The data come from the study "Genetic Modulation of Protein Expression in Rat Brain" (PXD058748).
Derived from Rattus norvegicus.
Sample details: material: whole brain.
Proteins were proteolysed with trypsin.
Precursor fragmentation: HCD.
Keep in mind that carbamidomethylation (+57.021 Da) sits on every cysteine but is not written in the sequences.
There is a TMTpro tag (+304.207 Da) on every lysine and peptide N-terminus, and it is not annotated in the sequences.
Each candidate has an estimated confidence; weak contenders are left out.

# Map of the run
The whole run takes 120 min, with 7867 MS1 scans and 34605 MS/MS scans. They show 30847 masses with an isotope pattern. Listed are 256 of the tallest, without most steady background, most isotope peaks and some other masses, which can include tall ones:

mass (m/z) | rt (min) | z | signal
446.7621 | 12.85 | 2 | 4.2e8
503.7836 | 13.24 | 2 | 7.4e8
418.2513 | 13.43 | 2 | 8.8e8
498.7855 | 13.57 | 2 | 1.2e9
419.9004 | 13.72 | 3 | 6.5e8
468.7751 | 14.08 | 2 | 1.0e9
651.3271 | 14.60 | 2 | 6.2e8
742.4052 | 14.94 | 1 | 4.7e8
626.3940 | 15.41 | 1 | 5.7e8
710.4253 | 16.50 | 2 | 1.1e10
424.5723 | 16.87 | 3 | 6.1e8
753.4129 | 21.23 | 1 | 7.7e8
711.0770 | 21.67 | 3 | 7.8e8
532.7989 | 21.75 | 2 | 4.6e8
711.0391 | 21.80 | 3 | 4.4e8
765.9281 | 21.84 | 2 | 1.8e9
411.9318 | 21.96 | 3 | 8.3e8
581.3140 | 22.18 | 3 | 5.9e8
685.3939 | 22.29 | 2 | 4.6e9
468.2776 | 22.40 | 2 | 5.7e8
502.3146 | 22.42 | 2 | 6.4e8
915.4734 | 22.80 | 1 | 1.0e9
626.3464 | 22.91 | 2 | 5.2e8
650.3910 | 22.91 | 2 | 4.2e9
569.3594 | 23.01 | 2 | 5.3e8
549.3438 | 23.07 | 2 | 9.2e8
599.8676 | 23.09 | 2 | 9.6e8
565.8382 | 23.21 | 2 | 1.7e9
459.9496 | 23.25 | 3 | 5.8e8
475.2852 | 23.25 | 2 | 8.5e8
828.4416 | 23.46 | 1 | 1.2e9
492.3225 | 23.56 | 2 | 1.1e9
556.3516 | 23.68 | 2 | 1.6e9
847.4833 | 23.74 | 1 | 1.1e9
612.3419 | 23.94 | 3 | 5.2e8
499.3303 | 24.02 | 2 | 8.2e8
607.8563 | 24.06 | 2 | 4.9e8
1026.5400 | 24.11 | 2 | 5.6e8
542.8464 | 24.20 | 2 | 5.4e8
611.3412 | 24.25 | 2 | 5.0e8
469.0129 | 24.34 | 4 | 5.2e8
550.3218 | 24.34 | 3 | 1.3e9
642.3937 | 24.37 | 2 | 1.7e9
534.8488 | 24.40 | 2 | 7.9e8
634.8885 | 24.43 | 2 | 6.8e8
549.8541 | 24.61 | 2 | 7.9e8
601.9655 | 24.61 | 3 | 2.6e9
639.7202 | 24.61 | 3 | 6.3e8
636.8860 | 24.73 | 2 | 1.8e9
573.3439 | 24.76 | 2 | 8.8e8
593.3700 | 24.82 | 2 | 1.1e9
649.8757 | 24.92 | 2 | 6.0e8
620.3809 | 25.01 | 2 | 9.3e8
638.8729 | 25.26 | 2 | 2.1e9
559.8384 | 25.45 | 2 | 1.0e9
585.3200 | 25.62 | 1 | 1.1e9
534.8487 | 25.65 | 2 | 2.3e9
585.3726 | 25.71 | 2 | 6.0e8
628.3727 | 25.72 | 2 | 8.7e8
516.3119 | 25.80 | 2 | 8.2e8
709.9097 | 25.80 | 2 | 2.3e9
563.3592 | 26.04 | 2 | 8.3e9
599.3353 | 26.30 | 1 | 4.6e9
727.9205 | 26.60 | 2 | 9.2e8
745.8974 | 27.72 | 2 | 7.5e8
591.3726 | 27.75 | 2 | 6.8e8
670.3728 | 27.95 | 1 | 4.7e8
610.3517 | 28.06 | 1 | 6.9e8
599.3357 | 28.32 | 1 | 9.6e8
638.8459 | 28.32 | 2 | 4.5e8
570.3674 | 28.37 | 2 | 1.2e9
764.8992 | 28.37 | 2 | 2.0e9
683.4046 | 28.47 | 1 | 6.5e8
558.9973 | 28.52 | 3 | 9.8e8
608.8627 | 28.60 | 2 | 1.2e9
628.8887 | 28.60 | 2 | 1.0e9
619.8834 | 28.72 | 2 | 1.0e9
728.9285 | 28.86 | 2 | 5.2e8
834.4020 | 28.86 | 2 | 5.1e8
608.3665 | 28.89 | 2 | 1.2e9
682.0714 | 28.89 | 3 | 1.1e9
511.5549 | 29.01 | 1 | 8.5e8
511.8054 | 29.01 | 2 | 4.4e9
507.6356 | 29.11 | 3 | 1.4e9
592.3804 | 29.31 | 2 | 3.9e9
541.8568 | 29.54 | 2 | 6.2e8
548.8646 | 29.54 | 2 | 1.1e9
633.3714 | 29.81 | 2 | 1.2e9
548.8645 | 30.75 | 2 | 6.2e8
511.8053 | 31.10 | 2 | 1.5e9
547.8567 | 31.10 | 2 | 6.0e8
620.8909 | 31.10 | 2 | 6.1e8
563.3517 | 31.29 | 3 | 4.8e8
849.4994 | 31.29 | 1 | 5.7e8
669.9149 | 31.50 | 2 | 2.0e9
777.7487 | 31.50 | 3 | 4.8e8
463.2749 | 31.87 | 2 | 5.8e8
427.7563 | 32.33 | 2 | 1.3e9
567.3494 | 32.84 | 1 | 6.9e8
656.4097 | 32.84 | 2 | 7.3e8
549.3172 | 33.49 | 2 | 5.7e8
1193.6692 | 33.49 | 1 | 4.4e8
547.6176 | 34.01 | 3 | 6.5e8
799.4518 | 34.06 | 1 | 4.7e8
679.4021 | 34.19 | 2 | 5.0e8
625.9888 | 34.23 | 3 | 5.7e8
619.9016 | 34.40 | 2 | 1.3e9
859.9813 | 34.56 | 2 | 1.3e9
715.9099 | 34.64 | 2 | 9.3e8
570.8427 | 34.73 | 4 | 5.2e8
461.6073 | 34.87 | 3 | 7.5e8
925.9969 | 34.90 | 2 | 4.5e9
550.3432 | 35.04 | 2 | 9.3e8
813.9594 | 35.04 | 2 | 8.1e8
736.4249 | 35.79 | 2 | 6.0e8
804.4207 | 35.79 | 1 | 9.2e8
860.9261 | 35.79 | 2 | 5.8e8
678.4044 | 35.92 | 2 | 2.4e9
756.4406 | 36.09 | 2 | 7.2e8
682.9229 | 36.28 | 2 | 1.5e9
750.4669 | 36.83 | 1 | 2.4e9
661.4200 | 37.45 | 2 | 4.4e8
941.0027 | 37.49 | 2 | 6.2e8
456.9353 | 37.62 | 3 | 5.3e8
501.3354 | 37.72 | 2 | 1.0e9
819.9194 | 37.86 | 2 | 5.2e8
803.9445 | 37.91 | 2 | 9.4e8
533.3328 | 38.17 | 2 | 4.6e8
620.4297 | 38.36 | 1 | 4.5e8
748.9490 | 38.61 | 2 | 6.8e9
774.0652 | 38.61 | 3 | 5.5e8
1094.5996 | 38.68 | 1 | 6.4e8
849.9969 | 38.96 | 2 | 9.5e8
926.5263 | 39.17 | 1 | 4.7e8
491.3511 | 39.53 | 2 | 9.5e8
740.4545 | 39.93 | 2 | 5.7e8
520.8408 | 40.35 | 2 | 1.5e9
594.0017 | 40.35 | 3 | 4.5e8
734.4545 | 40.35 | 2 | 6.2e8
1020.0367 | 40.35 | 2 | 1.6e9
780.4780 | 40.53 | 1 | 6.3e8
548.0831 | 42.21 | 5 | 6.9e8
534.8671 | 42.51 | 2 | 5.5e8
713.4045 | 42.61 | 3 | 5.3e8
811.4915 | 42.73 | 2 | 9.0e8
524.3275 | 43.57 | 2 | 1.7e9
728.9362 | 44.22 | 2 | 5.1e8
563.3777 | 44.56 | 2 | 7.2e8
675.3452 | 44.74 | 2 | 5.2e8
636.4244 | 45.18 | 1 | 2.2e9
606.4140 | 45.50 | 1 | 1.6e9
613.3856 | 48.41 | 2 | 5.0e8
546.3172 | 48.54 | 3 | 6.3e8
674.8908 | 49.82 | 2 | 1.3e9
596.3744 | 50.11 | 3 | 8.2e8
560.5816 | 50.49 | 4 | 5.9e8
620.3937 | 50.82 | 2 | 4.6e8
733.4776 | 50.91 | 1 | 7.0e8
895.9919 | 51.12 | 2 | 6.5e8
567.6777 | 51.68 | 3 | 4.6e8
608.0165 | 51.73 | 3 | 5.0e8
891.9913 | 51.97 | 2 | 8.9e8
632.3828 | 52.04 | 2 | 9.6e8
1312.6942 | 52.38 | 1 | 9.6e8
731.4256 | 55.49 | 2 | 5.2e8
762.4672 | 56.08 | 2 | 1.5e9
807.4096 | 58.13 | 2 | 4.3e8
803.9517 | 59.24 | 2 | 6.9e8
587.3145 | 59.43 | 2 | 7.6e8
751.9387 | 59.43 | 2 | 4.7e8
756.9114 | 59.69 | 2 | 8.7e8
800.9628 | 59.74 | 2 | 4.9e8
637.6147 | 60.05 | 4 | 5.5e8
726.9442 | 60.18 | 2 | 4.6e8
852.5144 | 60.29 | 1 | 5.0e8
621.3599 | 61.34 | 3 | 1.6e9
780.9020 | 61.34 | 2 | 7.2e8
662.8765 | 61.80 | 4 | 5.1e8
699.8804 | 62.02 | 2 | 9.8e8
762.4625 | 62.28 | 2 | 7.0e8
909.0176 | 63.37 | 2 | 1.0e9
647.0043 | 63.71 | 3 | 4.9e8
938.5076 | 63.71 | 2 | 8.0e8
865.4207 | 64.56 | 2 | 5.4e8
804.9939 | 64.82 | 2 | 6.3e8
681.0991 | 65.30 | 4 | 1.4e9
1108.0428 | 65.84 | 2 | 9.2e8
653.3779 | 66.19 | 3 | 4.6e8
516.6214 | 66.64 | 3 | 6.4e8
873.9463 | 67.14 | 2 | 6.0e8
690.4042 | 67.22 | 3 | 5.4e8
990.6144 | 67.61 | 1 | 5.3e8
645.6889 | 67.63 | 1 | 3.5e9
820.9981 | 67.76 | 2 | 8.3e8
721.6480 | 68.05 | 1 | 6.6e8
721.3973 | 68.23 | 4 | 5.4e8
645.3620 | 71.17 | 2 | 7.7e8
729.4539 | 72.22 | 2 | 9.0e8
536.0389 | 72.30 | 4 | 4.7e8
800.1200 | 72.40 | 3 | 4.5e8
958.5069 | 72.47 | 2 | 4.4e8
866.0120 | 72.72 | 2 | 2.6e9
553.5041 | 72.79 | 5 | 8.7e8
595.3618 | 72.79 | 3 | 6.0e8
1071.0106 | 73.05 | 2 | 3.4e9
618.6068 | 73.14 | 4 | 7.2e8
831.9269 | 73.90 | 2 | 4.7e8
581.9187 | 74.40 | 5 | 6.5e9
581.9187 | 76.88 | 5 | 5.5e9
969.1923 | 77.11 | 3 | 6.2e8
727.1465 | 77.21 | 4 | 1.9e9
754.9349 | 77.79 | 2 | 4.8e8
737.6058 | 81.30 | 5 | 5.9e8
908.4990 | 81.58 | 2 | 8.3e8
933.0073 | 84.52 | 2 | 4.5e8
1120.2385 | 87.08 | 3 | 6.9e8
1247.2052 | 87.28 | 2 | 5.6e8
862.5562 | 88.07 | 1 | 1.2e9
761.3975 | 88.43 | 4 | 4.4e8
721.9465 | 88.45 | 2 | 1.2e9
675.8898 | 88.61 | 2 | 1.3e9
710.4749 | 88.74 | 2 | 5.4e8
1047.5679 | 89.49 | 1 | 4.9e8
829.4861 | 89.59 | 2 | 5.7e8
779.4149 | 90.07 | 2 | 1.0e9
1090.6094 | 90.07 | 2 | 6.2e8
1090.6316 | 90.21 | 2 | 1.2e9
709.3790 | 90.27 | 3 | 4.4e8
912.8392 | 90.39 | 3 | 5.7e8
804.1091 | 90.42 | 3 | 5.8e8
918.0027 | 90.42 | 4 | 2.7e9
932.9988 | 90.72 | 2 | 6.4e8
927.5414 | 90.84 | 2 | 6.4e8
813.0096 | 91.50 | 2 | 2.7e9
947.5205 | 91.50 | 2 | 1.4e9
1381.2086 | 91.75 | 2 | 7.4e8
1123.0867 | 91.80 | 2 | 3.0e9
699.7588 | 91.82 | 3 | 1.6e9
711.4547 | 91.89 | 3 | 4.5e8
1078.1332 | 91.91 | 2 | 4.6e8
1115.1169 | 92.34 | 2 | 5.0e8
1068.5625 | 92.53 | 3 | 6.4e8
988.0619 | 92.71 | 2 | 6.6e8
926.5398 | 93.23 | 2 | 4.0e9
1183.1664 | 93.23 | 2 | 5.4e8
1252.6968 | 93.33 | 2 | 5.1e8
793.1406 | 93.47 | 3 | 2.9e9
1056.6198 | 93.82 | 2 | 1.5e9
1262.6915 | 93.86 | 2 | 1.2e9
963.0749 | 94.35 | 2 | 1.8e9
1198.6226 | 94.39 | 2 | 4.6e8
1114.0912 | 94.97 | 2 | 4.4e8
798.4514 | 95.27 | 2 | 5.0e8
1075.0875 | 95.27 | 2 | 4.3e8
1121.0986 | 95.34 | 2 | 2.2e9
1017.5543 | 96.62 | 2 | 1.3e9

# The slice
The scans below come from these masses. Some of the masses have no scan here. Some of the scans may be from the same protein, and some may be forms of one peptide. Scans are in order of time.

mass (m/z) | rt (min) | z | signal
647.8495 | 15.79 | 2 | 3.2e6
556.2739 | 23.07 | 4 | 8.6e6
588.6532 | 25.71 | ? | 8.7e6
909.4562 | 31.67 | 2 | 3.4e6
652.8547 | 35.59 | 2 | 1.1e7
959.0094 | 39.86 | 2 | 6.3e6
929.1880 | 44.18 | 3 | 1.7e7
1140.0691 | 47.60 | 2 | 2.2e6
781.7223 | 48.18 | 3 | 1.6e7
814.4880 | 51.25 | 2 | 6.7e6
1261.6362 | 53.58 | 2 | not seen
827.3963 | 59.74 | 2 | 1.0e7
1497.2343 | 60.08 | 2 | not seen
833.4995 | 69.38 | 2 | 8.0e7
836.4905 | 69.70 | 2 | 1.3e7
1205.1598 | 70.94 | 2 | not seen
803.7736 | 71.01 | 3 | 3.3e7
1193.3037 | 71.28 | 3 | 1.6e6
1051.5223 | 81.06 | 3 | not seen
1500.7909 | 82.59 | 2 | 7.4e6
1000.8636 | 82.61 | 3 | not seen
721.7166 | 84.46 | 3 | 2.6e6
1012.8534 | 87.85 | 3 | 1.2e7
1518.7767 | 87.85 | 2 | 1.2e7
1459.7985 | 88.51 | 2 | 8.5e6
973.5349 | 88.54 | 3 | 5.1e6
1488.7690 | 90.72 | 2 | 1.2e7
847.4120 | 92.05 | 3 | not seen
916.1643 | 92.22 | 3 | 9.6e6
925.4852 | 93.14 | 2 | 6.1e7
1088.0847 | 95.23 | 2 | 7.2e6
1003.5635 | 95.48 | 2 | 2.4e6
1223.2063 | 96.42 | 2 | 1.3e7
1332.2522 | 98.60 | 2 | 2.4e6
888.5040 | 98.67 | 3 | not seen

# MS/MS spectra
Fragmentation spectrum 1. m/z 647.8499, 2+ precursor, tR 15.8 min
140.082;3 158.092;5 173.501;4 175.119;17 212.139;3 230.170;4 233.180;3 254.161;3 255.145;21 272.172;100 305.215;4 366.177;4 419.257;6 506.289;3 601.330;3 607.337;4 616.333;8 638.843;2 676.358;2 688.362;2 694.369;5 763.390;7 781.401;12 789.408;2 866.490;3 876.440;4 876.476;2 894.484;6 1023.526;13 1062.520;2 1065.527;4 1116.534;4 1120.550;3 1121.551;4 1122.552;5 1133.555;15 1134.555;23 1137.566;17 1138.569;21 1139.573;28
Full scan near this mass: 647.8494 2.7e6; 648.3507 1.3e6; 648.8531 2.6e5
Ion assignments:
mz,ion
175.119,y1
272.172,y2
601.330,y5
688.362,y6
789.408,y7
876.440,y8
419.257,b1
506.289,b2
607.337,b3
694.369,b4
781.401,b5
894.484,b6
1023.526,b7
158.092,y1-NH3
254.161,y2-H2O
255.145,y2-NH3
676.358,b4-H2O
763.390,b5-H2O
876.476,b6-H2O
866.490,a6
638.843,parent-H2O²⁺
305.215,whole tag
Sequence: NSTSSIEPR, 99%

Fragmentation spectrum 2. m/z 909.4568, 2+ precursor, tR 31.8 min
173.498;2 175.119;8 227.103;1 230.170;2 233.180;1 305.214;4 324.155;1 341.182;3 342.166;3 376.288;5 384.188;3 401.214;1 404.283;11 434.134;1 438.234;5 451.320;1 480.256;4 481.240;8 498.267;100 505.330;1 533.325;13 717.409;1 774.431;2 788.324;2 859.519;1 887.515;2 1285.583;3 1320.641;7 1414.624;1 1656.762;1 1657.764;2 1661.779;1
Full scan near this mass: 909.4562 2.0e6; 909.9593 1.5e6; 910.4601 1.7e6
Ion assignments:
mz,ion
175.119,y1
401.214,y3
498.267,y4
1285.583,y12
1414.624,y13
404.283,b1
533.325,b2
717.409,b4
774.431,b5
887.515,b6
1320.641,b10
384.188,y3-NH3
480.256,y4-H2O
481.240,y4-NH3
376.288,a1
505.330,a2
859.519,a6
227.103,int. EP
324.155,int. PPE
434.134,int. TCGD
305.214,whole tag
Sequence: VEPSGITCGDPPER, 99%

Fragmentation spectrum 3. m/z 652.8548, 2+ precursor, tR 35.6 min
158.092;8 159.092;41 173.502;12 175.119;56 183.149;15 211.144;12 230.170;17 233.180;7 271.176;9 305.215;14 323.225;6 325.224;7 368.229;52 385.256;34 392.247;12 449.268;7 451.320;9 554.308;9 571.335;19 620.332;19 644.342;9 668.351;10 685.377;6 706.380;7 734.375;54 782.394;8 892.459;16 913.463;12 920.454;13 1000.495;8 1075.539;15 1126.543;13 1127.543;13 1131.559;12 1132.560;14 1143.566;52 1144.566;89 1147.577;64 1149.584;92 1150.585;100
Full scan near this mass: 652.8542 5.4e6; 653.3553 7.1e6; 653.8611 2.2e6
Ion assignments:
mz,ion
175.119,y1
385.256,y3
571.335,y4
685.377,y5
913.463,y8
392.247,b1
449.268,b2
620.332,b4
734.375,b5
920.454,b6
158.092,y1-NH3
271.176,y2-NH3
368.229,y3-NH3
554.308,y4-NH3
668.351,y5-NH3
782.394,y6-NH3
706.380,a5
892.459,a6
644.342,parent-NH3²⁺
159.092,W immonium
305.215,whole tag
Sequence: SGGNNWPLR, 99%

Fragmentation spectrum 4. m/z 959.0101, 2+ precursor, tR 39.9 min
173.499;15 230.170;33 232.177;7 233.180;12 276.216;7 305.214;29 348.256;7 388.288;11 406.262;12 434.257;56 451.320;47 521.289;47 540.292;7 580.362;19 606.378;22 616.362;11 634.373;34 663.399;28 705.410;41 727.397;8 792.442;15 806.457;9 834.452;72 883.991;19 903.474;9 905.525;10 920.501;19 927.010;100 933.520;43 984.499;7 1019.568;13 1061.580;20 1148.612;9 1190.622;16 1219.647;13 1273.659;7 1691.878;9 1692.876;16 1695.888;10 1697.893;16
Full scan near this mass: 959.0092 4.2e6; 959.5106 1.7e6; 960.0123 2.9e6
Ion assignments:
mz,ion
451.320,y1
580.362,y2
727.397,y3
984.499,y5
434.257,b1
521.289,b2
634.373,b3
705.410,b4
834.452,b5
933.520,b6
1061.580,b7
1190.622,b8
663.399,y3-CH4SO
792.442,y4-CH4SO
920.501,y5-CH4SO
1019.568,y6-CH4SO
1148.612,y7-CH4SO
1219.647,y8-CH4SO
616.362,b3-H2O
1273.659,b9-CH4SO
406.262,a1
606.378,a3
806.457,a5
905.525,a6
927.010,parent-CH4SO²⁺
305.214,whole tag
Sequence: ESIAEVQEM(+15.99)EK, 99%

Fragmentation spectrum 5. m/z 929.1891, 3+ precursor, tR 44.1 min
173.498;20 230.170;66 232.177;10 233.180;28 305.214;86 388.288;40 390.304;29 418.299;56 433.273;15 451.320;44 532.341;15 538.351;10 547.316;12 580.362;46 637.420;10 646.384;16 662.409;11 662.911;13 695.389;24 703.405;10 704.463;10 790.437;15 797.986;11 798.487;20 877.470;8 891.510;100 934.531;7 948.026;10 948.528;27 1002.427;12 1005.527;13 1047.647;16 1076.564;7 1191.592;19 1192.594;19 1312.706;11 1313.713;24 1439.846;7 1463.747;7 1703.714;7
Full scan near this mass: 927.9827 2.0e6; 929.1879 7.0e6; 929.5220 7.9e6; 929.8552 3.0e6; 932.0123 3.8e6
Ion assignments:
mz,ion
451.320,y1
580.362,y2
695.389,y3
891.510,y5
662.409,y6²⁺
797.986,y9²⁺
418.299,b1
532.341,b2
646.384,b3
703.405,b4
790.437,b5
877.470,b6
1005.527,b7
1076.564,b8
1191.592,b9
948.026,b13²⁺
390.304,a1
704.463,int. GTLK
305.214,whole tag
662.911,y6²⁺+i
798.487,y9²⁺+i
1192.594,b9+i
Sequence: INNGSSQADGTLKPVDEK, 99%

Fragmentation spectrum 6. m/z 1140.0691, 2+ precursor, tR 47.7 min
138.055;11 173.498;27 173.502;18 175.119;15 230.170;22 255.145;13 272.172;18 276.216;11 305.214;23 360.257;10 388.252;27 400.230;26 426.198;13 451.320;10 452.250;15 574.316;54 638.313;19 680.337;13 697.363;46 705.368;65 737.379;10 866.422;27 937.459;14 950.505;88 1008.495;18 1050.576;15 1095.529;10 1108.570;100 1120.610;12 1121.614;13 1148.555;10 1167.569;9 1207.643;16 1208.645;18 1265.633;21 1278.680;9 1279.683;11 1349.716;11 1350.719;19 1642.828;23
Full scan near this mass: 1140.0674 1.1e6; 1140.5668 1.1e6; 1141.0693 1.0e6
Ion assignments:
mz,ion
175.119,y1
272.172,y2
400.230,y3
697.363,y6
950.505,y9
1120.610,y11
1207.643,y12
1278.680,y13
1349.716,y14
452.250,b1
638.313,b3
255.145,y2-NH3
680.337,y6-NH3
574.316,b3-CH4SO
737.379,b4-CH4SO
866.422,b5-CH4SO
937.459,b6-CH4SO
1008.495,b7-CH4SO
1095.529,b8-CH4SO
1265.633,b10-CH4SO
426.198,int. PAEQ
305.214,whole tag
1121.614,y11+i
1208.645,y12+i
1279.683,y13+i
Sequence: M(+15.99)ADYEAASAVPGVPAEQPR, 99%

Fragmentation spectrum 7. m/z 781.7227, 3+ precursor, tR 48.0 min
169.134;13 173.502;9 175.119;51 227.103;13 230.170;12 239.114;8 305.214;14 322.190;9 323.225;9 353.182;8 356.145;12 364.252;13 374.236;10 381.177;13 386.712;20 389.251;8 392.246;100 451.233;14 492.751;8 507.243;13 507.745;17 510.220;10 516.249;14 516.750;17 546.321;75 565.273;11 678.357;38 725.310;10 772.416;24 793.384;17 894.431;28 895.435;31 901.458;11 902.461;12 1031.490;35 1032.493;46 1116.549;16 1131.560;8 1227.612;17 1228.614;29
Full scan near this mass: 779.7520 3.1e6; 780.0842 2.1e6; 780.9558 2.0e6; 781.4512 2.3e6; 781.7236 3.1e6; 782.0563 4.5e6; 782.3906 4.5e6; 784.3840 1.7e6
Ion assignments:
mz,ion
175.119,y1
565.273,y4
678.357,y5
793.384,y6
894.431,y7
1031.490,y8
516.249,y8²⁺
1227.612,y10
392.246,b1
546.321,b3
772.416,b5
901.458,b6
1116.549,b8
507.243,y8-H2O²⁺
364.252,a1
227.103,int. PE
239.114,int. HT
356.145,int. PEE
381.177,int. PGPE
510.220,int. PGPEE
305.214,whole tag
516.750,y8²⁺+i
895.435,y7+i
902.461,b6+i
Sequence: SPGPEETNPVHTDIFQDR, 99%

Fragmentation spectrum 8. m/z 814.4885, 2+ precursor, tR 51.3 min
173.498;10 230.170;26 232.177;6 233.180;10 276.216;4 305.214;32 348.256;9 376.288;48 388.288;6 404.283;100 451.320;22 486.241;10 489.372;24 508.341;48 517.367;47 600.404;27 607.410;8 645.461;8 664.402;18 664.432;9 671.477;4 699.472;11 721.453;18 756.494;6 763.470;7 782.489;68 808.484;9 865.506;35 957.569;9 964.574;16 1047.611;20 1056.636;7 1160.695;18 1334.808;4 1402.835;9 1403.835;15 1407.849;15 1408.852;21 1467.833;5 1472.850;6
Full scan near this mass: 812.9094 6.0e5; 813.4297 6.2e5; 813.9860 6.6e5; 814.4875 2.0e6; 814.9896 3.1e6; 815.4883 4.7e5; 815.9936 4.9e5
Ion assignments:
mz,ion
451.320,y1
508.341,y2
607.410,y3
664.432,y4
721.453,y5
808.484,y6
865.506,y7
964.574,y8
404.283,b1
517.367,b2
664.402,b3
763.470,b4
1047.611,y9-CH4SO
1160.695,y10-CH4SO
600.404,b3-CH4SO
699.472,b4-CH4SO
756.494,b5-CH4SO
957.569,b8-CH4SO
1056.636,b9-CH4SO
376.288,a1
489.372,a2
782.489,parent-CH4SO²⁺
305.214,whole tag
Sequence: VIM(+15.99)VGSGGVGK, 99%

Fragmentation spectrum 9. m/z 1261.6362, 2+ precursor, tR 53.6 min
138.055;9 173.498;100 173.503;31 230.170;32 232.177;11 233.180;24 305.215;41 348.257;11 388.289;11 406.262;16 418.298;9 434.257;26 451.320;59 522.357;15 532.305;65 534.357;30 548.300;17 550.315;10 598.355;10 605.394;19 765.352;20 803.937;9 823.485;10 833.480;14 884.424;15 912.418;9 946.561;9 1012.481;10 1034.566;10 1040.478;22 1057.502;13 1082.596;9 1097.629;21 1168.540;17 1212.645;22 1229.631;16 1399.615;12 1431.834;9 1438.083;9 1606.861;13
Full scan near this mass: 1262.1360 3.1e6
Ion assignments:
mz,ion
451.320,y1
598.355,y2
434.257,b1
548.300,b2
765.352,b4
912.418,b5
1040.478,b6
1168.540,b7
1399.615,b10
534.357,y2-CH4SO
605.394,y3-CH4SO
833.480,y5-CH4SO
946.561,y6-CH4SO
406.262,a1
884.424,a5
1012.481,a6
1229.631,parent-CH4SO²⁺
305.215,whole tag
Sequence: ENGCFQQSGSLLNNAM(+15.99)K, 99%

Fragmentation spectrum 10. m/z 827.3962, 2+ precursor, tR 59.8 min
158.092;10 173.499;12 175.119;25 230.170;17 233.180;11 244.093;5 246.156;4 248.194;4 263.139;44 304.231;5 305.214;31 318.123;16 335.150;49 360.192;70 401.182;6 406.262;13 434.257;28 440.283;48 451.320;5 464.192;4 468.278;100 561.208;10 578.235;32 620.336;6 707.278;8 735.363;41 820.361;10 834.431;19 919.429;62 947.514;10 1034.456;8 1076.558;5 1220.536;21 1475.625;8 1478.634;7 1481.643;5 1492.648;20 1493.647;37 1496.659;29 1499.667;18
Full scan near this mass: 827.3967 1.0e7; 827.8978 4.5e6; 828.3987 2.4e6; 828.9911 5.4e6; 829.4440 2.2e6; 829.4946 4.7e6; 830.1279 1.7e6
Ion assignments:
mz,ion
175.119,y1
335.150,y2
464.192,y3
578.235,y4
707.278,y5
820.361,y6
919.429,y7
1034.456,y8
1220.536,y9
434.257,b1
620.336,b2
735.363,b3
834.431,b4
947.514,b5
1076.558,b6
158.092,y1-NH3
318.123,y2-NH3
561.208,y4-NH3
406.262,a1
244.093,int. EN
401.182,int. WDV
305.214,whole tag
Sequence: EWDVLENECR, 99%

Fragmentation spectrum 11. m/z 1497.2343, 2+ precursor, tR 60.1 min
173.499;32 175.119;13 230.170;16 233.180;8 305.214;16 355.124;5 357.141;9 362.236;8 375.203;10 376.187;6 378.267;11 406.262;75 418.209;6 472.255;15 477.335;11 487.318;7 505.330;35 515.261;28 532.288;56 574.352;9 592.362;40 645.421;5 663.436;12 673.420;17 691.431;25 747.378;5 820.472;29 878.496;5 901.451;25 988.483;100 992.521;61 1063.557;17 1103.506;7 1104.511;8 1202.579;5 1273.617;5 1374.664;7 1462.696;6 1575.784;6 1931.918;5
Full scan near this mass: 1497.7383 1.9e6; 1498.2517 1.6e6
Ion assignments:
mz,ion
175.119,y1
532.288,y4
747.378,y6
901.451,y8
988.483,y9
1103.506,y10
1202.579,y11
1273.617,y12
1374.664,y13
406.262,b1
505.330,b2
592.362,b3
691.431,b4
820.472,b5
992.521,b7
1063.557,b8
418.209,y3-NH3
515.261,y4-NH3
487.318,b2-H2O
574.352,b3-H2O
673.420,b4-H2O
378.267,a1
477.335,a2
663.436,a4
357.141,int. PGSD
305.214,whole tag
1104.511,y10+i
Sequence: TVSVEGDAPGSDLSTAVDSPGSQPPYR, 99%

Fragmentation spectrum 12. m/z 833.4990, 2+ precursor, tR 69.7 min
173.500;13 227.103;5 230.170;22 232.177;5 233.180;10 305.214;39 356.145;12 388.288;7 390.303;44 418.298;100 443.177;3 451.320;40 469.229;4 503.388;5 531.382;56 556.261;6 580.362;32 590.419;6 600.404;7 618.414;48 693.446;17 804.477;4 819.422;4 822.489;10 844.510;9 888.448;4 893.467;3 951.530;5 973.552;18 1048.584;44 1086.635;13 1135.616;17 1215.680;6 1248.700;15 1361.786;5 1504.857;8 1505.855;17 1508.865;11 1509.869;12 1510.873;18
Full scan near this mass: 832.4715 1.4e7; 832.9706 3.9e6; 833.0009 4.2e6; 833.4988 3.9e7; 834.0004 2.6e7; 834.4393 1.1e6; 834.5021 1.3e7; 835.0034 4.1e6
Ion assignments:
mz,ion
451.320,y1
580.362,y2
693.446,y3
822.489,y4
951.530,y5
1048.584,y6
1135.616,y7
1248.700,y8
418.298,b1
531.382,b2
618.414,b3
844.510,b5
973.552,b6
1086.635,b7
1215.680,b8
804.477,y4-H2O
600.404,b3-H2O
390.303,a1
503.388,a2
590.419,a3
227.103,int. PE
356.145,int. PEE
443.177,int. SPEE
469.229,int. PEEI
305.214,whole tag
Sequence: ILSPEEIEK, 99%

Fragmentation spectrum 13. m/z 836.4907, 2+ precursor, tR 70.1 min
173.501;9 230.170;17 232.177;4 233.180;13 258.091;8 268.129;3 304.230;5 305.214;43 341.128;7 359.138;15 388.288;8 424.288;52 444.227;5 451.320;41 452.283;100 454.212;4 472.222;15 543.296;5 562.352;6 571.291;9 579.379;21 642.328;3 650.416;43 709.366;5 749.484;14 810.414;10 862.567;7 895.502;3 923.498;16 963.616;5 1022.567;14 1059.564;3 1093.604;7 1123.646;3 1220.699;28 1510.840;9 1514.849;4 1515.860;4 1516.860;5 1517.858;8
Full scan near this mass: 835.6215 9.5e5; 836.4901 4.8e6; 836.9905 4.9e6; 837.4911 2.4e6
Ion assignments:
mz,ion
451.320,y1
579.379,y2
650.416,y3
749.484,y4
862.567,y5
963.616,y6
1123.646,y7
1220.699,y8
452.283,b1
709.366,b3
810.414,b4
923.498,b5
1022.567,b6
1093.604,b7
562.352,y2-NH3
424.288,a1
895.502,a5
258.091,int. PC
341.128,int. PCT-H2O
359.138,int. PCT
472.222,int. PCTL
571.291,int. PCTLV
642.328,int. PCTLVA
305.214,whole tag
Sequence: FPCTLVAQK, 99%

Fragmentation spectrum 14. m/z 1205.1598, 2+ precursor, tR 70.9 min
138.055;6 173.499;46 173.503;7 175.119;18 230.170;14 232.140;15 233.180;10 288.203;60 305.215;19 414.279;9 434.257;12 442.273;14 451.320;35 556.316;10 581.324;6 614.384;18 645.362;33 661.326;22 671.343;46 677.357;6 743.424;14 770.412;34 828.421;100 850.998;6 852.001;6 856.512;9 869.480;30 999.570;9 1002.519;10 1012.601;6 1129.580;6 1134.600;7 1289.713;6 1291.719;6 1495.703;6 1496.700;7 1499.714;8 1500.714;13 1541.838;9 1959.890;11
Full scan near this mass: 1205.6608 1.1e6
Ion assignments:
mz,ion
451.320,y1
614.384,y2
743.424,y3
856.512,y4
1012.601,y6
442.273,b1
556.316,b2
671.343,b3
770.412,b4
869.480,b5
414.279,a1
305.215,whole tag
Sequence: HNDVVPTMAQGVIEYK, 80% or HNDVVPTMAQGVLEYK, 20%
Leucine and isoleucine cannot be told apart here.

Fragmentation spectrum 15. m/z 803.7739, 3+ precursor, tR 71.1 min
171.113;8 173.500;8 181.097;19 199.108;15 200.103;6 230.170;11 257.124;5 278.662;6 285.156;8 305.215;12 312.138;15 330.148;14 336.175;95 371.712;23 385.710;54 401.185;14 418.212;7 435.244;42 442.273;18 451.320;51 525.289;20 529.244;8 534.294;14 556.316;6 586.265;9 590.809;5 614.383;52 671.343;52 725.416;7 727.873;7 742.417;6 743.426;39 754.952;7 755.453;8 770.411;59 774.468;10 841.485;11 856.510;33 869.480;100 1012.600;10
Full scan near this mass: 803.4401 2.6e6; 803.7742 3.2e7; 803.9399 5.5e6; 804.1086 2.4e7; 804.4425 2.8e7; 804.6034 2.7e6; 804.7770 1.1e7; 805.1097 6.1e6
Ion assignments:
mz,ion
451.320,y1
614.383,y2
743.426,y3
856.510,y4
1012.600,y6
442.273,b1
556.316,b2
278.662,b2²⁺
671.343,b3
336.175,b3²⁺
770.411,b4
385.710,b4²⁺
869.480,b5
435.244,b5²⁺
534.294,b7²⁺
727.873,b11²⁺
725.416,y3-H2O
525.289,b7-H2O²⁺
590.809,b8-H2O²⁺
742.417,a4
841.485,a5
171.113,int. PT-CO
181.097,int. PT-H2O
199.108,int. PT
200.103,int. AQ
257.124,int. AQG
285.156,int. QGV
312.138,int. PTM-H2O
330.148,int. PTM
401.185,int. PTMA
529.244,int. PTMAQ
586.265,int. PTMAQG
305.215,whole tag
Sequence: HNDVVPTMAQGVIEYK, 80% or HNDVVPTMAQGVLEYK, 20%
Leucine and isoleucine cannot be told apart here.

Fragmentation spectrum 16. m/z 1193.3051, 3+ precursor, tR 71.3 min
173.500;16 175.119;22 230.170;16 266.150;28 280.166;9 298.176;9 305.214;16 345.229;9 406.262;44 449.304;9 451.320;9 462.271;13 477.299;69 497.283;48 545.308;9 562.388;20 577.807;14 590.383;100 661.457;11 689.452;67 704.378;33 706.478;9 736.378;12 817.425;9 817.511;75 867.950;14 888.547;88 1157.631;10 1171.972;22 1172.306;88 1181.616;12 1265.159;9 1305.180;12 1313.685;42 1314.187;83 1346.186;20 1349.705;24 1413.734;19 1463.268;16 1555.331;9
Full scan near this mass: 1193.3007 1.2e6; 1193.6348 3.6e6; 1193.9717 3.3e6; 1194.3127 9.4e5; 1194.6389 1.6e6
Ion assignments:
mz,ion
175.119,y1
497.283,y5
736.378,y14²⁺
406.262,b1
477.299,b2
590.383,b3
689.452,b4
817.511,b5
888.547,b6
704.378,y14-CH4SO²⁺
449.304,a2
562.388,a3
661.457,a4
1171.972,parent-CH4SO³⁺
266.150,int. APP
280.166,int. PVT-H2O
298.176,int. PVT
462.271,int. PPAPV
305.214,whole tag
Sequence: TALVQAPPAPVTVTETPEPAM(+15.99)PSGVYRPPGAR, 90%

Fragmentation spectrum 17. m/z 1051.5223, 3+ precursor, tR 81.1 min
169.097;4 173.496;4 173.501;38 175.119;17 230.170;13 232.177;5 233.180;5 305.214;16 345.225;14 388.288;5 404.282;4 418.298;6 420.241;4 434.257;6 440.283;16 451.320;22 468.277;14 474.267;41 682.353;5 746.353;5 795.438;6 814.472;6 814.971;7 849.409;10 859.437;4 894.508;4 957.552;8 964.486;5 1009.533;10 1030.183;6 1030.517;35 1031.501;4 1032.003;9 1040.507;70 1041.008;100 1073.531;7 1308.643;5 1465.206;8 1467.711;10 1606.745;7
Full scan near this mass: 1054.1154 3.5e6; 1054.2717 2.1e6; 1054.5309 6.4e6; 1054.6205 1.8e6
Ion assignments:
mz,ion
175.119,y1
345.225,y3
474.267,y4
849.409,y7
1040.507,y20²⁺
468.277,b1
746.353,b3
859.437,b4
1073.531,b6
1031.501,y20-H2O²⁺
1032.003,y20-NH3²⁺
682.353,b3-CH4SO
795.438,b4-CH4SO
894.508,b5-CH4SO
1009.533,b6-CH4SO
440.283,a1
1030.183,parent-CH4SO³⁺
305.214,whole tag
1041.008,y20²⁺+i
Sequence: YMM(+15.99)IVDPAISSSGPAGSYRPYDEGLR, 50% or YM(+15.99)MIVDPAISSSGPAGSYRPYDEGLR, 40%
The doubt is over which residue is modified.

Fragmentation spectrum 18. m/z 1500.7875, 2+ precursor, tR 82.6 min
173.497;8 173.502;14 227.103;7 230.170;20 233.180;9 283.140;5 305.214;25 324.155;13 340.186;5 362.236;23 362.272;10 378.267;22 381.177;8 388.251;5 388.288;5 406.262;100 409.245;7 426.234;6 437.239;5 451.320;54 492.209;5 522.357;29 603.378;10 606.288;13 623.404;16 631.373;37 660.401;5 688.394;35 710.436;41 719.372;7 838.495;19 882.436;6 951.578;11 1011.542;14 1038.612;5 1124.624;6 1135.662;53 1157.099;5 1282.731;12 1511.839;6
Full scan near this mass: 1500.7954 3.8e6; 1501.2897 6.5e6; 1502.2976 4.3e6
Ion assignments:
mz,ion
451.320,y1
522.357,y2
623.404,y3
710.436,y4
838.495,y5
951.578,y6
1038.612,y7
1135.662,y8
1282.731,y9
1511.839,y11
1157.099,y18²⁺
406.262,b1
631.373,b3
688.394,b4
1011.542,b7
1124.624,b8
378.267,a1
603.378,a3
660.401,a4
227.103,int. PE
283.140,int. PQG
324.155,int. PPE
340.186,int. PEI
381.177,int. GPPE
426.234,int. PSLQ
437.239,int. PPEI
492.209,int. DTQF
606.288,int. PQGPPE
305.214,whole tag
Sequence: TPQGPPEIYSDTQFPSLQSTAK, 99%

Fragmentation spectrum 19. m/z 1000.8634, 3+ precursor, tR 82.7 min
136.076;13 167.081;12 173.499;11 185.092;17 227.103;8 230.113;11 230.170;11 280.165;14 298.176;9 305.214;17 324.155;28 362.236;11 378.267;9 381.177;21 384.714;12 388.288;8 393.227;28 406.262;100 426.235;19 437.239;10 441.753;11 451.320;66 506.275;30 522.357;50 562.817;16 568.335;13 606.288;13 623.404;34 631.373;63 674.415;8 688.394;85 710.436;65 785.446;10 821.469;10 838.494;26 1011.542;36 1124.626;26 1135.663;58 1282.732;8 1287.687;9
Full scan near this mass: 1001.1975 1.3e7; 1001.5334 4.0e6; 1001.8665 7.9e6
Same neutral mass as scan 18, in a different charge state and at about the same time. Shared peaks include scan 18's b8, y1, y2, y3, y4, y5, y8 and y9.
Ion assignments:
mz,ion
451.320,y1
522.357,y2
623.404,y3
710.436,y4
838.494,y5
1135.663,y8
568.335,y8²⁺
1282.732,y9
406.262,b1
631.373,b3
688.394,b4
785.446,b5
1011.542,b7
1124.626,b8
1287.687,b9
821.469,y5-NH3
378.267,a1
167.081,int. PS-H2O
185.092,int. PS
227.103,int. PE
230.113,int. TQ
280.165,int. PSL-H2O
298.176,int. PSL
324.155,int. PPE
381.177,int. GPPE
426.235,int. PSLQ
437.239,int. PPEI
606.288,int. PQGPPE
136.076,Y immonium
305.214,whole tag
Sequence: TPQGPPEIYSDTQFPSLQSTAK, 99%

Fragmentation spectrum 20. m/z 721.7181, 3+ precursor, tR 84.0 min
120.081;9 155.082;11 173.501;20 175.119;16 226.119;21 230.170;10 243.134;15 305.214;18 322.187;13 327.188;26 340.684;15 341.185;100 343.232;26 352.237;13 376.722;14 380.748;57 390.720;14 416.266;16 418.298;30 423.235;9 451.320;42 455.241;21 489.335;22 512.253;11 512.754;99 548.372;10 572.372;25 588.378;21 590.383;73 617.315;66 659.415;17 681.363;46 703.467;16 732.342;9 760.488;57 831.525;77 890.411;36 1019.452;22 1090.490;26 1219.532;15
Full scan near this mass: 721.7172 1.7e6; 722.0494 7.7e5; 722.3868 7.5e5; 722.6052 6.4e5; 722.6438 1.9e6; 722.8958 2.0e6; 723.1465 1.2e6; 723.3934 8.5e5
Ion assignments:
mz,ion
175.119,y1
322.187,y2
423.235,y3
617.315,y5
732.342,y6
890.411,y8
1019.452,y9
1090.490,y10
1219.532,y11
418.298,b1
489.335,b2
590.383,b3
703.467,b4
760.488,b5
831.525,b6
572.372,b3-H2O
243.134,int. LE
120.081,F immonium
305.214,whole tag
Sequence: LATLGALEAEGTDGHTFR, 99%

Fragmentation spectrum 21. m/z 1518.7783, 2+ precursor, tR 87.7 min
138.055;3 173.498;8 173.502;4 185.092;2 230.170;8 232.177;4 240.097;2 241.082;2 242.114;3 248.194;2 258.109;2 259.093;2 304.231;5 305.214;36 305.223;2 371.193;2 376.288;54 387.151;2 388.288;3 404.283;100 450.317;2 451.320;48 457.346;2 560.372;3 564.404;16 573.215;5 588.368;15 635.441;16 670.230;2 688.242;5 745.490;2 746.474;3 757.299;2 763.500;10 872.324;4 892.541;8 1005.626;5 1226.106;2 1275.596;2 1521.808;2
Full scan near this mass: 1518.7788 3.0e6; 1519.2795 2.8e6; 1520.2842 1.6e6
Ion assignments:
mz,ion
451.320,y1
564.404,y2
635.441,y3
763.500,y4
892.541,y5
1005.626,y6
404.283,b1
588.368,b3
1275.596,b10
745.490,y4-H2O
746.474,y4-NH3
376.288,a1
560.372,a3
185.092,int. PS
240.097,int. QE-H2O
241.082,int. EE-H2O
242.114,int. SPG
258.109,int. QE
259.093,int. EE
371.193,int. LQE
387.151,int. QEE
573.215,int. PGSSED
305.214,whole tag
Sequence: VPSPGSSEDDLQEEEQLEQAIK, 90%

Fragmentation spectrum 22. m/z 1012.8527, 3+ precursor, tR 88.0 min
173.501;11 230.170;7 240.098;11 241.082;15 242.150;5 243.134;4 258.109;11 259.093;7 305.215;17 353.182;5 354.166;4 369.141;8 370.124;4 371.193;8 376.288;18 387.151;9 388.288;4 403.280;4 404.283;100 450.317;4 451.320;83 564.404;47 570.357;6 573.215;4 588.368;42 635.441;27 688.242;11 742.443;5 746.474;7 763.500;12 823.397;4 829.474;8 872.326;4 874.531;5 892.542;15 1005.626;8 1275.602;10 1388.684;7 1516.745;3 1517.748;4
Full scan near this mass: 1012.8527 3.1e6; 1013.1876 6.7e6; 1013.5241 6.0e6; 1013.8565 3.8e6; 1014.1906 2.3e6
The same neutral mass as scan 21, at another charge and at about the same time. The peaks in common include scan 21's b3, b10, y1, y2, y3, y4, y5 and y6.
Ion assignments:
mz,ion
451.320,y1
564.404,y2
635.441,y3
763.500,y4
892.542,y5
1005.626,y6
404.283,b1
588.368,b3
742.443,b5
829.474,b6
1275.602,b10
1388.684,b11
1516.745,b12
746.474,y4-NH3
874.531,y5-H2O
570.357,b3-H2O
376.288,a1
240.098,int. QE-H2O
241.082,int. EE-H2O
242.150,int. LQ
243.134,int. LE
258.109,int. QE
259.093,int. EE
353.182,int. LQE-H2O
369.141,int. QEE-H2O
371.193,int. LQE
387.151,int. QEE
573.215,int. PGSSED
305.215,whole tag
1517.748,b12+i
Sequence: VPSPGSSEDDLQEEEQLEQAIK, 99%

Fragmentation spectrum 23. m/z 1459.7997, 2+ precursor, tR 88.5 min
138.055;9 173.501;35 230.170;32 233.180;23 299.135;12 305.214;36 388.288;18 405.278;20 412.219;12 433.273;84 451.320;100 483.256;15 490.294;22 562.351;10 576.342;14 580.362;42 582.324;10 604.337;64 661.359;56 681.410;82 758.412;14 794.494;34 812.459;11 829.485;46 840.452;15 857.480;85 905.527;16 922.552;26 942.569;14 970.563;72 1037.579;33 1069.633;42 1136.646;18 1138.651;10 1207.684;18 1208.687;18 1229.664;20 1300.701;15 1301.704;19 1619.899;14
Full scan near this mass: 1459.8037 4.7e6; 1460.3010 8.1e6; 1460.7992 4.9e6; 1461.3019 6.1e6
Ion assignments:
mz,ion
451.320,y1
580.362,y2
681.410,y3
794.494,y4
922.552,y5
1037.579,y6
1136.646,y7
1207.684,y8
433.273,b1
490.294,b2
604.337,b3
661.359,b4
758.412,b5
857.480,b6
970.563,b7
1069.633,b8
1229.664,b9
1300.701,b10
562.351,y2-H2O
905.527,y5-NH3
840.452,b6-NH3
405.278,a1
576.342,a3
829.485,a6
942.569,a7
299.135,int. PSN
412.219,int. PSNI
483.256,int. PSNIA
582.324,int. PSNIAV
305.214,whole tag
1208.687,y8+i
1301.704,b10+i
Sequence: QGNGPVLVCAPSNIAVDQLTEK, 99%

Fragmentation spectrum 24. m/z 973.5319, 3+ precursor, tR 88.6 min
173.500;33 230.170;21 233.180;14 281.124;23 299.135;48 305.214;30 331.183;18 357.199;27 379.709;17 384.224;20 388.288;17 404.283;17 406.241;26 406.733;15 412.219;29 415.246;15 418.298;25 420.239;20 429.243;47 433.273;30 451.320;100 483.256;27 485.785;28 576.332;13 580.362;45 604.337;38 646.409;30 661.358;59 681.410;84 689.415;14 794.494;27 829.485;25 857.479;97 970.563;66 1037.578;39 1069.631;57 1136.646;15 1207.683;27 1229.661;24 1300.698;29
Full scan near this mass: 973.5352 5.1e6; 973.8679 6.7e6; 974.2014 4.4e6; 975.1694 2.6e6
The same neutral mass as scan 23, at another charge and at about the same time. Shared peaks include scan 23's b10, y1, y2, y3, y4, y6, y7 and y8.
Ion assignments:
mz,ion
451.320,y1
580.362,y2
681.410,y3
794.494,y4
1037.578,y6
1136.646,y7
1207.683,y8
433.273,b1
604.337,b3
661.358,b4
857.479,b6
970.563,b7
1069.631,b8
1229.661,b9
1300.698,b10
829.485,a6
281.124,int. PSN-H2O
299.135,int. PSN
412.219,int. PSNI
483.256,int. PSNIA
305.214,whole tag
Sequence: QGNGPVLVCAPSNIAVDQLTEK, 99%

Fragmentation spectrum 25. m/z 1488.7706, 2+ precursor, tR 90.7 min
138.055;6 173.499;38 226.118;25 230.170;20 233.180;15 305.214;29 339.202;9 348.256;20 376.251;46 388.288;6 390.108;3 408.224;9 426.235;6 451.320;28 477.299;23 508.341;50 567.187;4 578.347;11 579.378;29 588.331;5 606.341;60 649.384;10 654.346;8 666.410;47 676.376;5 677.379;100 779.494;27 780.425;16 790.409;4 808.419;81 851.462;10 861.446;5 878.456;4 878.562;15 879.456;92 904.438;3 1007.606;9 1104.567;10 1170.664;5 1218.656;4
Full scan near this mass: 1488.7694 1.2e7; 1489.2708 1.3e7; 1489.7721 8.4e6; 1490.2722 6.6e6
Ion assignments:
mz,ion
451.320,y1
508.341,y2
579.378,y3
666.410,y4
779.494,y5
878.562,y6
1007.606,y7
1170.664,y8
376.251,b1
477.299,b2
606.341,b3
677.379,b4
808.419,b5
879.456,b6
1104.567,b8
649.384,y4-NH3
588.331,b3-H2O
790.409,b5-H2O
861.446,b6-H2O
348.256,a1
578.347,a3
780.425,a5
851.462,a6
226.118,int. PQ
339.202,int. PQL
390.108,int. DNC
426.235,int. PQLS
567.187,int. NCYE
654.346,int. PQLSLD
305.214,whole tag
Sequence: ATEAMAPQLSLDNCYEVLSAGK, 99%

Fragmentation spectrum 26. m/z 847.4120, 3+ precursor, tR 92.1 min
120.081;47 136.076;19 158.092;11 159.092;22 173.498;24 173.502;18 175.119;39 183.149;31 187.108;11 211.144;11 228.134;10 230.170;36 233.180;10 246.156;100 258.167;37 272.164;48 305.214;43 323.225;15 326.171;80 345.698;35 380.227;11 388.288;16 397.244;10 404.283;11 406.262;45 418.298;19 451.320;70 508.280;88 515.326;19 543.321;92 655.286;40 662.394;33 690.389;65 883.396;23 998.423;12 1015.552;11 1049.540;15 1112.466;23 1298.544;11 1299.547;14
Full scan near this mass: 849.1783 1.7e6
Ion assignments:
mz,ion
175.119,y1
246.156,y2
655.286,y5
883.396,y7
998.423,y8
1112.466,y9
1298.544,y10
406.262,b1
543.321,b2
272.164,b2²⁺
690.389,b3
345.698,b3²⁺
1015.552,b6
508.280,b6²⁺
158.092,y1-NH3
515.326,a2
662.394,a3
183.149,int. PL-CO
211.144,int. PL
228.134,int. VQ
326.171,int. PLD
120.081,F immonium
136.076,Y immonium
159.092,W immonium
305.214,whole tag
1299.547,y10+i
Sequence: THFPLDVQWNDLDYMDAR, 99%

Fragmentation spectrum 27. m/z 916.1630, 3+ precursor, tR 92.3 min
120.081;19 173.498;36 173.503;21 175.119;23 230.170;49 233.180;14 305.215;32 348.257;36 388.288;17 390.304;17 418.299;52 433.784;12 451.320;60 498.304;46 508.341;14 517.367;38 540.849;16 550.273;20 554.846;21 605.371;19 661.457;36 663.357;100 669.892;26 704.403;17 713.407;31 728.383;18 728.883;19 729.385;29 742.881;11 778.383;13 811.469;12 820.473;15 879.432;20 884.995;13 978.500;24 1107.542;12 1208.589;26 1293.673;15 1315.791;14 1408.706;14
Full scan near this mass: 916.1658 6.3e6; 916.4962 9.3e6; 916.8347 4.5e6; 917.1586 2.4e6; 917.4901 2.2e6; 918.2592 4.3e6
Ion assignments:
mz,ion
175.119,y1
550.273,y5
663.357,y6
778.383,y7
879.432,y8
978.500,y9
1107.542,y10
1208.589,y11
1408.706,y13
433.784,b2²⁺
498.304,b3²⁺
554.846,b4²⁺
605.371,b5²⁺
669.892,b6²⁺
713.407,b7²⁺
820.473,b9²⁺
884.995,b10²⁺
704.403,b7-H2O²⁺
811.469,b9-H2O²⁺
120.081,F immonium
305.215,whole tag
Sequence: KEEITESLTEVTDIGFGNR, 99%

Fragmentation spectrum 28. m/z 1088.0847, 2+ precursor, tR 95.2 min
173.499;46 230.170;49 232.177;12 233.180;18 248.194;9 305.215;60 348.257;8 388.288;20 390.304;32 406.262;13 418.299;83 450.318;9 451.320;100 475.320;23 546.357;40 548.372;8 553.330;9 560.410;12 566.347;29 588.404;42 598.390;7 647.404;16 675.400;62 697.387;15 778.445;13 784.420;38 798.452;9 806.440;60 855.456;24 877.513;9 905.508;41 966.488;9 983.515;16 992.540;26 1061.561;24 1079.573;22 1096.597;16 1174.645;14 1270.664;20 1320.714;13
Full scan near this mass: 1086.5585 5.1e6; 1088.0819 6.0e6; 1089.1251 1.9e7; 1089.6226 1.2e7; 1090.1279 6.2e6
Ion assignments:
mz,ion
451.320,y1
566.347,y2
697.387,y3
784.420,y4
855.456,y5
983.515,y6
1096.597,y7
1270.664,y9
418.299,b1
546.357,b2
675.400,b3
806.440,b4
905.508,b5
992.540,b6
1079.573,b7
1320.714,b9
966.488,y6-NH3
1061.561,b7-H2O
1174.645,b8-H2O
390.304,a1
647.404,a3
778.445,a4
877.513,a5
305.215,whole tag
Sequence: LQEMVSSIQASMDK, 99%

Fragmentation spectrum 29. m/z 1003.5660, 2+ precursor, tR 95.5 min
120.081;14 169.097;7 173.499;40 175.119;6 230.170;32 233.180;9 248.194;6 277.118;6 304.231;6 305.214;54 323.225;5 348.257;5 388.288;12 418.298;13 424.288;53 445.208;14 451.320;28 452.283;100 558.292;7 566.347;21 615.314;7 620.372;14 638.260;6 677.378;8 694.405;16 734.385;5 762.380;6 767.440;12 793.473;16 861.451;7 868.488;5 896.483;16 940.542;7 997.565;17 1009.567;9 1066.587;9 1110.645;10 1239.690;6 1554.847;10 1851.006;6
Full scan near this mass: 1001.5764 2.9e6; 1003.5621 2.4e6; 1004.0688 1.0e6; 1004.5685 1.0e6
Ion assignments:
mz,ion
566.347,y2
694.405,y3
793.473,y4
940.542,y5
997.565,y6
1110.645,y7
1239.690,y8
1554.847,y11
452.283,b1
620.372,b3
767.440,b4
896.483,b5
1009.567,b6
1066.587,b7
677.378,y3-NH3
424.288,a1
868.488,a5
169.097,int. PA
277.118,int. FE
445.208,int. PAFE
558.292,int. PAFEL
615.314,int. PAFELG
120.081,F immonium
305.214,whole tag
Sequence: FPAFELGFVQKD, 99%

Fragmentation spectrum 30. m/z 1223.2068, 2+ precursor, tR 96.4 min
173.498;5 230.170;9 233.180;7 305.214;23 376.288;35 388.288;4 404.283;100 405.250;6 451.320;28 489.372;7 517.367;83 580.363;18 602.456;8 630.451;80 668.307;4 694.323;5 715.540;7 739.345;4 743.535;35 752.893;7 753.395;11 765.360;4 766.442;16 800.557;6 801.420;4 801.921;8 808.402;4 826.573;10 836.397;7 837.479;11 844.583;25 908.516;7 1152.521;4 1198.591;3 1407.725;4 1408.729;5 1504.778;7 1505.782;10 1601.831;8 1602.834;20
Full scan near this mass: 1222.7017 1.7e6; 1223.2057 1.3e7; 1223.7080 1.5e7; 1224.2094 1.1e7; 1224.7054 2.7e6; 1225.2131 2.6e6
Ion assignments:
mz,ion
451.320,y1
580.363,y2
766.442,y3
837.479,y4
908.516,y5
1407.725,y9
1504.778,y10
752.893,y10²⁺
1601.831,y11
801.420,y11²⁺
404.283,b1
517.367,b2
630.451,b3
743.535,b4
844.583,b5
826.573,b5-H2O
376.288,a1
489.372,a2
602.456,a3
715.540,a4
405.250,int. PPPL
668.307,int. PPLCEA
694.323,int. PPPLCE
305.214,whole tag
753.395,y10²⁺+i
801.921,y11²⁺+i
1408.729,y9+i
1505.782,y10+i
Sequence: VILITPPPLCEAAWEK, 99%

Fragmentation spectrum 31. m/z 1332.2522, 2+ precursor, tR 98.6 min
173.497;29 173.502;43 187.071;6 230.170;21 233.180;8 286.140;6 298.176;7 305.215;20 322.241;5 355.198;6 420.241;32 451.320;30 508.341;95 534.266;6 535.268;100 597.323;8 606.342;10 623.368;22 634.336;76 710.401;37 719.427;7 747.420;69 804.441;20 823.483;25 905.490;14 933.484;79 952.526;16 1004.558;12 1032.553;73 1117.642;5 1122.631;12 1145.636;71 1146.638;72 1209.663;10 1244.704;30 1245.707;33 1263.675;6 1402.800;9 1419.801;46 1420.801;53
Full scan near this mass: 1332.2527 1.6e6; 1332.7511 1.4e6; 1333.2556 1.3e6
Ion assignments:
mz,ion
451.320,y1
508.341,y2
623.368,y3
710.401,y4
823.483,y5
952.526,y6
1122.631,y8
1209.663,y9
1419.801,y11
420.241,b1
535.268,b2
634.336,b3
747.420,b4
804.441,b5
933.484,b6
1032.553,b7
1145.636,b8
1244.704,b9
606.342,a3
719.427,a4
905.490,a6
1004.558,a7
1117.642,a8
187.071,int. GE
286.140,int. GEV
298.176,int. PLS
355.198,int. PLSG
597.323,int. PLSGIE
305.215,whole tag
1146.638,b8+i
1245.707,b9+i
1420.801,y11+i
Sequence: DDVIGEVLVPLSGIELSDGK, 99%

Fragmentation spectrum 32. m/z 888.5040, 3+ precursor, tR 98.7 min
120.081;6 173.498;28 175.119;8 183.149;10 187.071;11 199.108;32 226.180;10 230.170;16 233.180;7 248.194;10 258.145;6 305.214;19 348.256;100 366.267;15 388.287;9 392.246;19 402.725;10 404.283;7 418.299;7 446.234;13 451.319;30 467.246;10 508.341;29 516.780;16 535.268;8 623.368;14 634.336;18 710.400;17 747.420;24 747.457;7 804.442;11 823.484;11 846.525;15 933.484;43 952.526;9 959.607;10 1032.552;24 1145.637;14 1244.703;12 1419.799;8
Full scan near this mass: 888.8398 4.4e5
The same neutral mass as scan 31, at another charge and at about the same time. Recurring here: that scan's b9, y1, y2, y3, y4, y5, y6 and y11.
Ion assignments:
mz,ion
451.319,y1
508.341,y2
623.368,y3
710.400,y4
823.484,y5
952.526,y6
1419.799,y11
535.268,b2
634.336,b3
747.420,b4
804.442,b5
933.484,b6
1032.552,b7
1145.637,b8
1244.703,b9
392.246,a1
187.071,int. GE
258.145,int. LSG
305.214,whole tag
Sequence: DDVIGEVLVPLSGIELSDGK, 99%

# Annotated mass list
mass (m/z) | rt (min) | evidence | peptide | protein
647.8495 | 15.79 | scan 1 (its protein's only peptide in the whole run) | NSTSSIEPR | Map4k4 (rests on one peptide)
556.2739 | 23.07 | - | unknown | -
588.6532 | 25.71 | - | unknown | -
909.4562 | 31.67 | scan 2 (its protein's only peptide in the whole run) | VEPSGITCGDPPER | Ntng2 (rests on one peptide)
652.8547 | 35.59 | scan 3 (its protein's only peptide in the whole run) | SGGNNWPLR | Arsb (rests on one peptide)
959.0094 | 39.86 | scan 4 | ESIAEVQEM(+15.99)EK | Iqsec2
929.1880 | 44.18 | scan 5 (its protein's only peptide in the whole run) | INNGSSQADGTLKPVDEK | Kcnma1 (rests on one peptide)
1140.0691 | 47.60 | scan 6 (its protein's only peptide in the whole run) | M(+15.99)ADYEAASAVPGVPAEQPR | Timm10b (rests on one peptide)
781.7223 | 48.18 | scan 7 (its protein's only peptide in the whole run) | SPGPEETNPVHTDIFQDR | Cx3cl1 (rests on one peptide)
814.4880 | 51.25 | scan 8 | VIM(+15.99)VGSGGVGK | Rala (or a close relative)
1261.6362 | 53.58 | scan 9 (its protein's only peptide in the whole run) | ENGCFQQSGSLLNNAM(+15.99)K | A1m (rests on one peptide)
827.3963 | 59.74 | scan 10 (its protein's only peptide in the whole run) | EWDVLENECR | Slmap (rests on one peptide)
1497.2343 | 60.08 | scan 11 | TVSVEGDAPGSDLSTAVDSPGSQPPYR | Iqsec2
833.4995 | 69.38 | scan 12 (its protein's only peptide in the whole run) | ILSPEEIEK | Psma7 (rests on one peptide)
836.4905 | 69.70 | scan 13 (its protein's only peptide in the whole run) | FPCTLVAQK | Itpa (rests on one peptide)
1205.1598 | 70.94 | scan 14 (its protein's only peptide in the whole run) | HNDVVPTMAQGVIEYK (I or L uncertain) | Pdk3 (rests on one peptide)
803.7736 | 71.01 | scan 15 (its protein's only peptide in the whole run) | HNDVVPTMAQGVIEYK (I or L uncertain) | Pdk3 (rests on one peptide)
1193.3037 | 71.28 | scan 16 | TALVQAPPAPVTVTETPEPAM(+15.99)PSGVYRPPGAR | Cdv3
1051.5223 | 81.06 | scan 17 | YMM(+15.99)IVDPAISSSGPAGSYRPYDEGLR (site uncertain) | Gaa
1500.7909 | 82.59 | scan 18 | TPQGPPEIYSDTQFPSLQSTAK | Cdv3
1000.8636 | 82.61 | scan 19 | TPQGPPEIYSDTQFPSLQSTAK | Cdv3
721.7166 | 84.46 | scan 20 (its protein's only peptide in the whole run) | LATLGALEAEGTDGHTFR | Entpd5 (rests on one peptide)
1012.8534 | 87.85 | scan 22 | VPSPGSSEDDLQEEEQLEQAIK | Scg2
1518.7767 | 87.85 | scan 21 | VPSPGSSEDDLQEEEQLEQAIK | Scg2
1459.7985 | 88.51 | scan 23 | QGNGPVLVCAPSNIAVDQLTEK | Upf1
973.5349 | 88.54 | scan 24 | QGNGPVLVCAPSNIAVDQLTEK | Upf1
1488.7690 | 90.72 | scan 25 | ATEAMAPQLSLDNCYEVLSAGK | Kbtbd11
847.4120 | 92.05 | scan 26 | THFPLDVQWNDLDYMDAR | Gaa
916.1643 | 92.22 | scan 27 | KEEITESLTEVTDIGFGNR | Ptpn12
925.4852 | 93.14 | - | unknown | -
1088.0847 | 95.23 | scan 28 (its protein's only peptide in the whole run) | LQEMVSSIQASMDK | Vcpip1 (rests on one peptide)
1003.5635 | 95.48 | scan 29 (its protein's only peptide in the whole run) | FPAFELGFVQKD | Lancl2 (rests on one peptide)
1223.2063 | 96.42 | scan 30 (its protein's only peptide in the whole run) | VILITPPPLCEAAWEK | Iah1 (rests on one peptide)
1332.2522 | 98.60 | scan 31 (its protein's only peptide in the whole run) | DDVIGEVLVPLSGIELSDGK | Syt4 (rests on one peptide)
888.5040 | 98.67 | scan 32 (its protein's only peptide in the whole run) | DDVIGEVLVPLSGIELSDGK | Syt4 (rests on one peptide)

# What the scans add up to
- Scans 4 and 11: 2 peptides of IQ motif and Sec7 domain ArfGEF 2 (Iqsec2, A0A8I6GKX8). These scans cover residues 244-270 and 1078-1088 of its 1488 residues.
- Scans 16, 18 and 19: 2 peptides of Protein CDV3 homolog (Cdv3, Q5XIM5). These scans cover residues 167-198 and 205-226 of its 236 residues.
- Scans 17 and 26: 2 peptides of Lysosomal alpha-glucosidase (Gaa, Q6P7A9). These scans cover residues 394-411 and 438-463 of its 953 residues.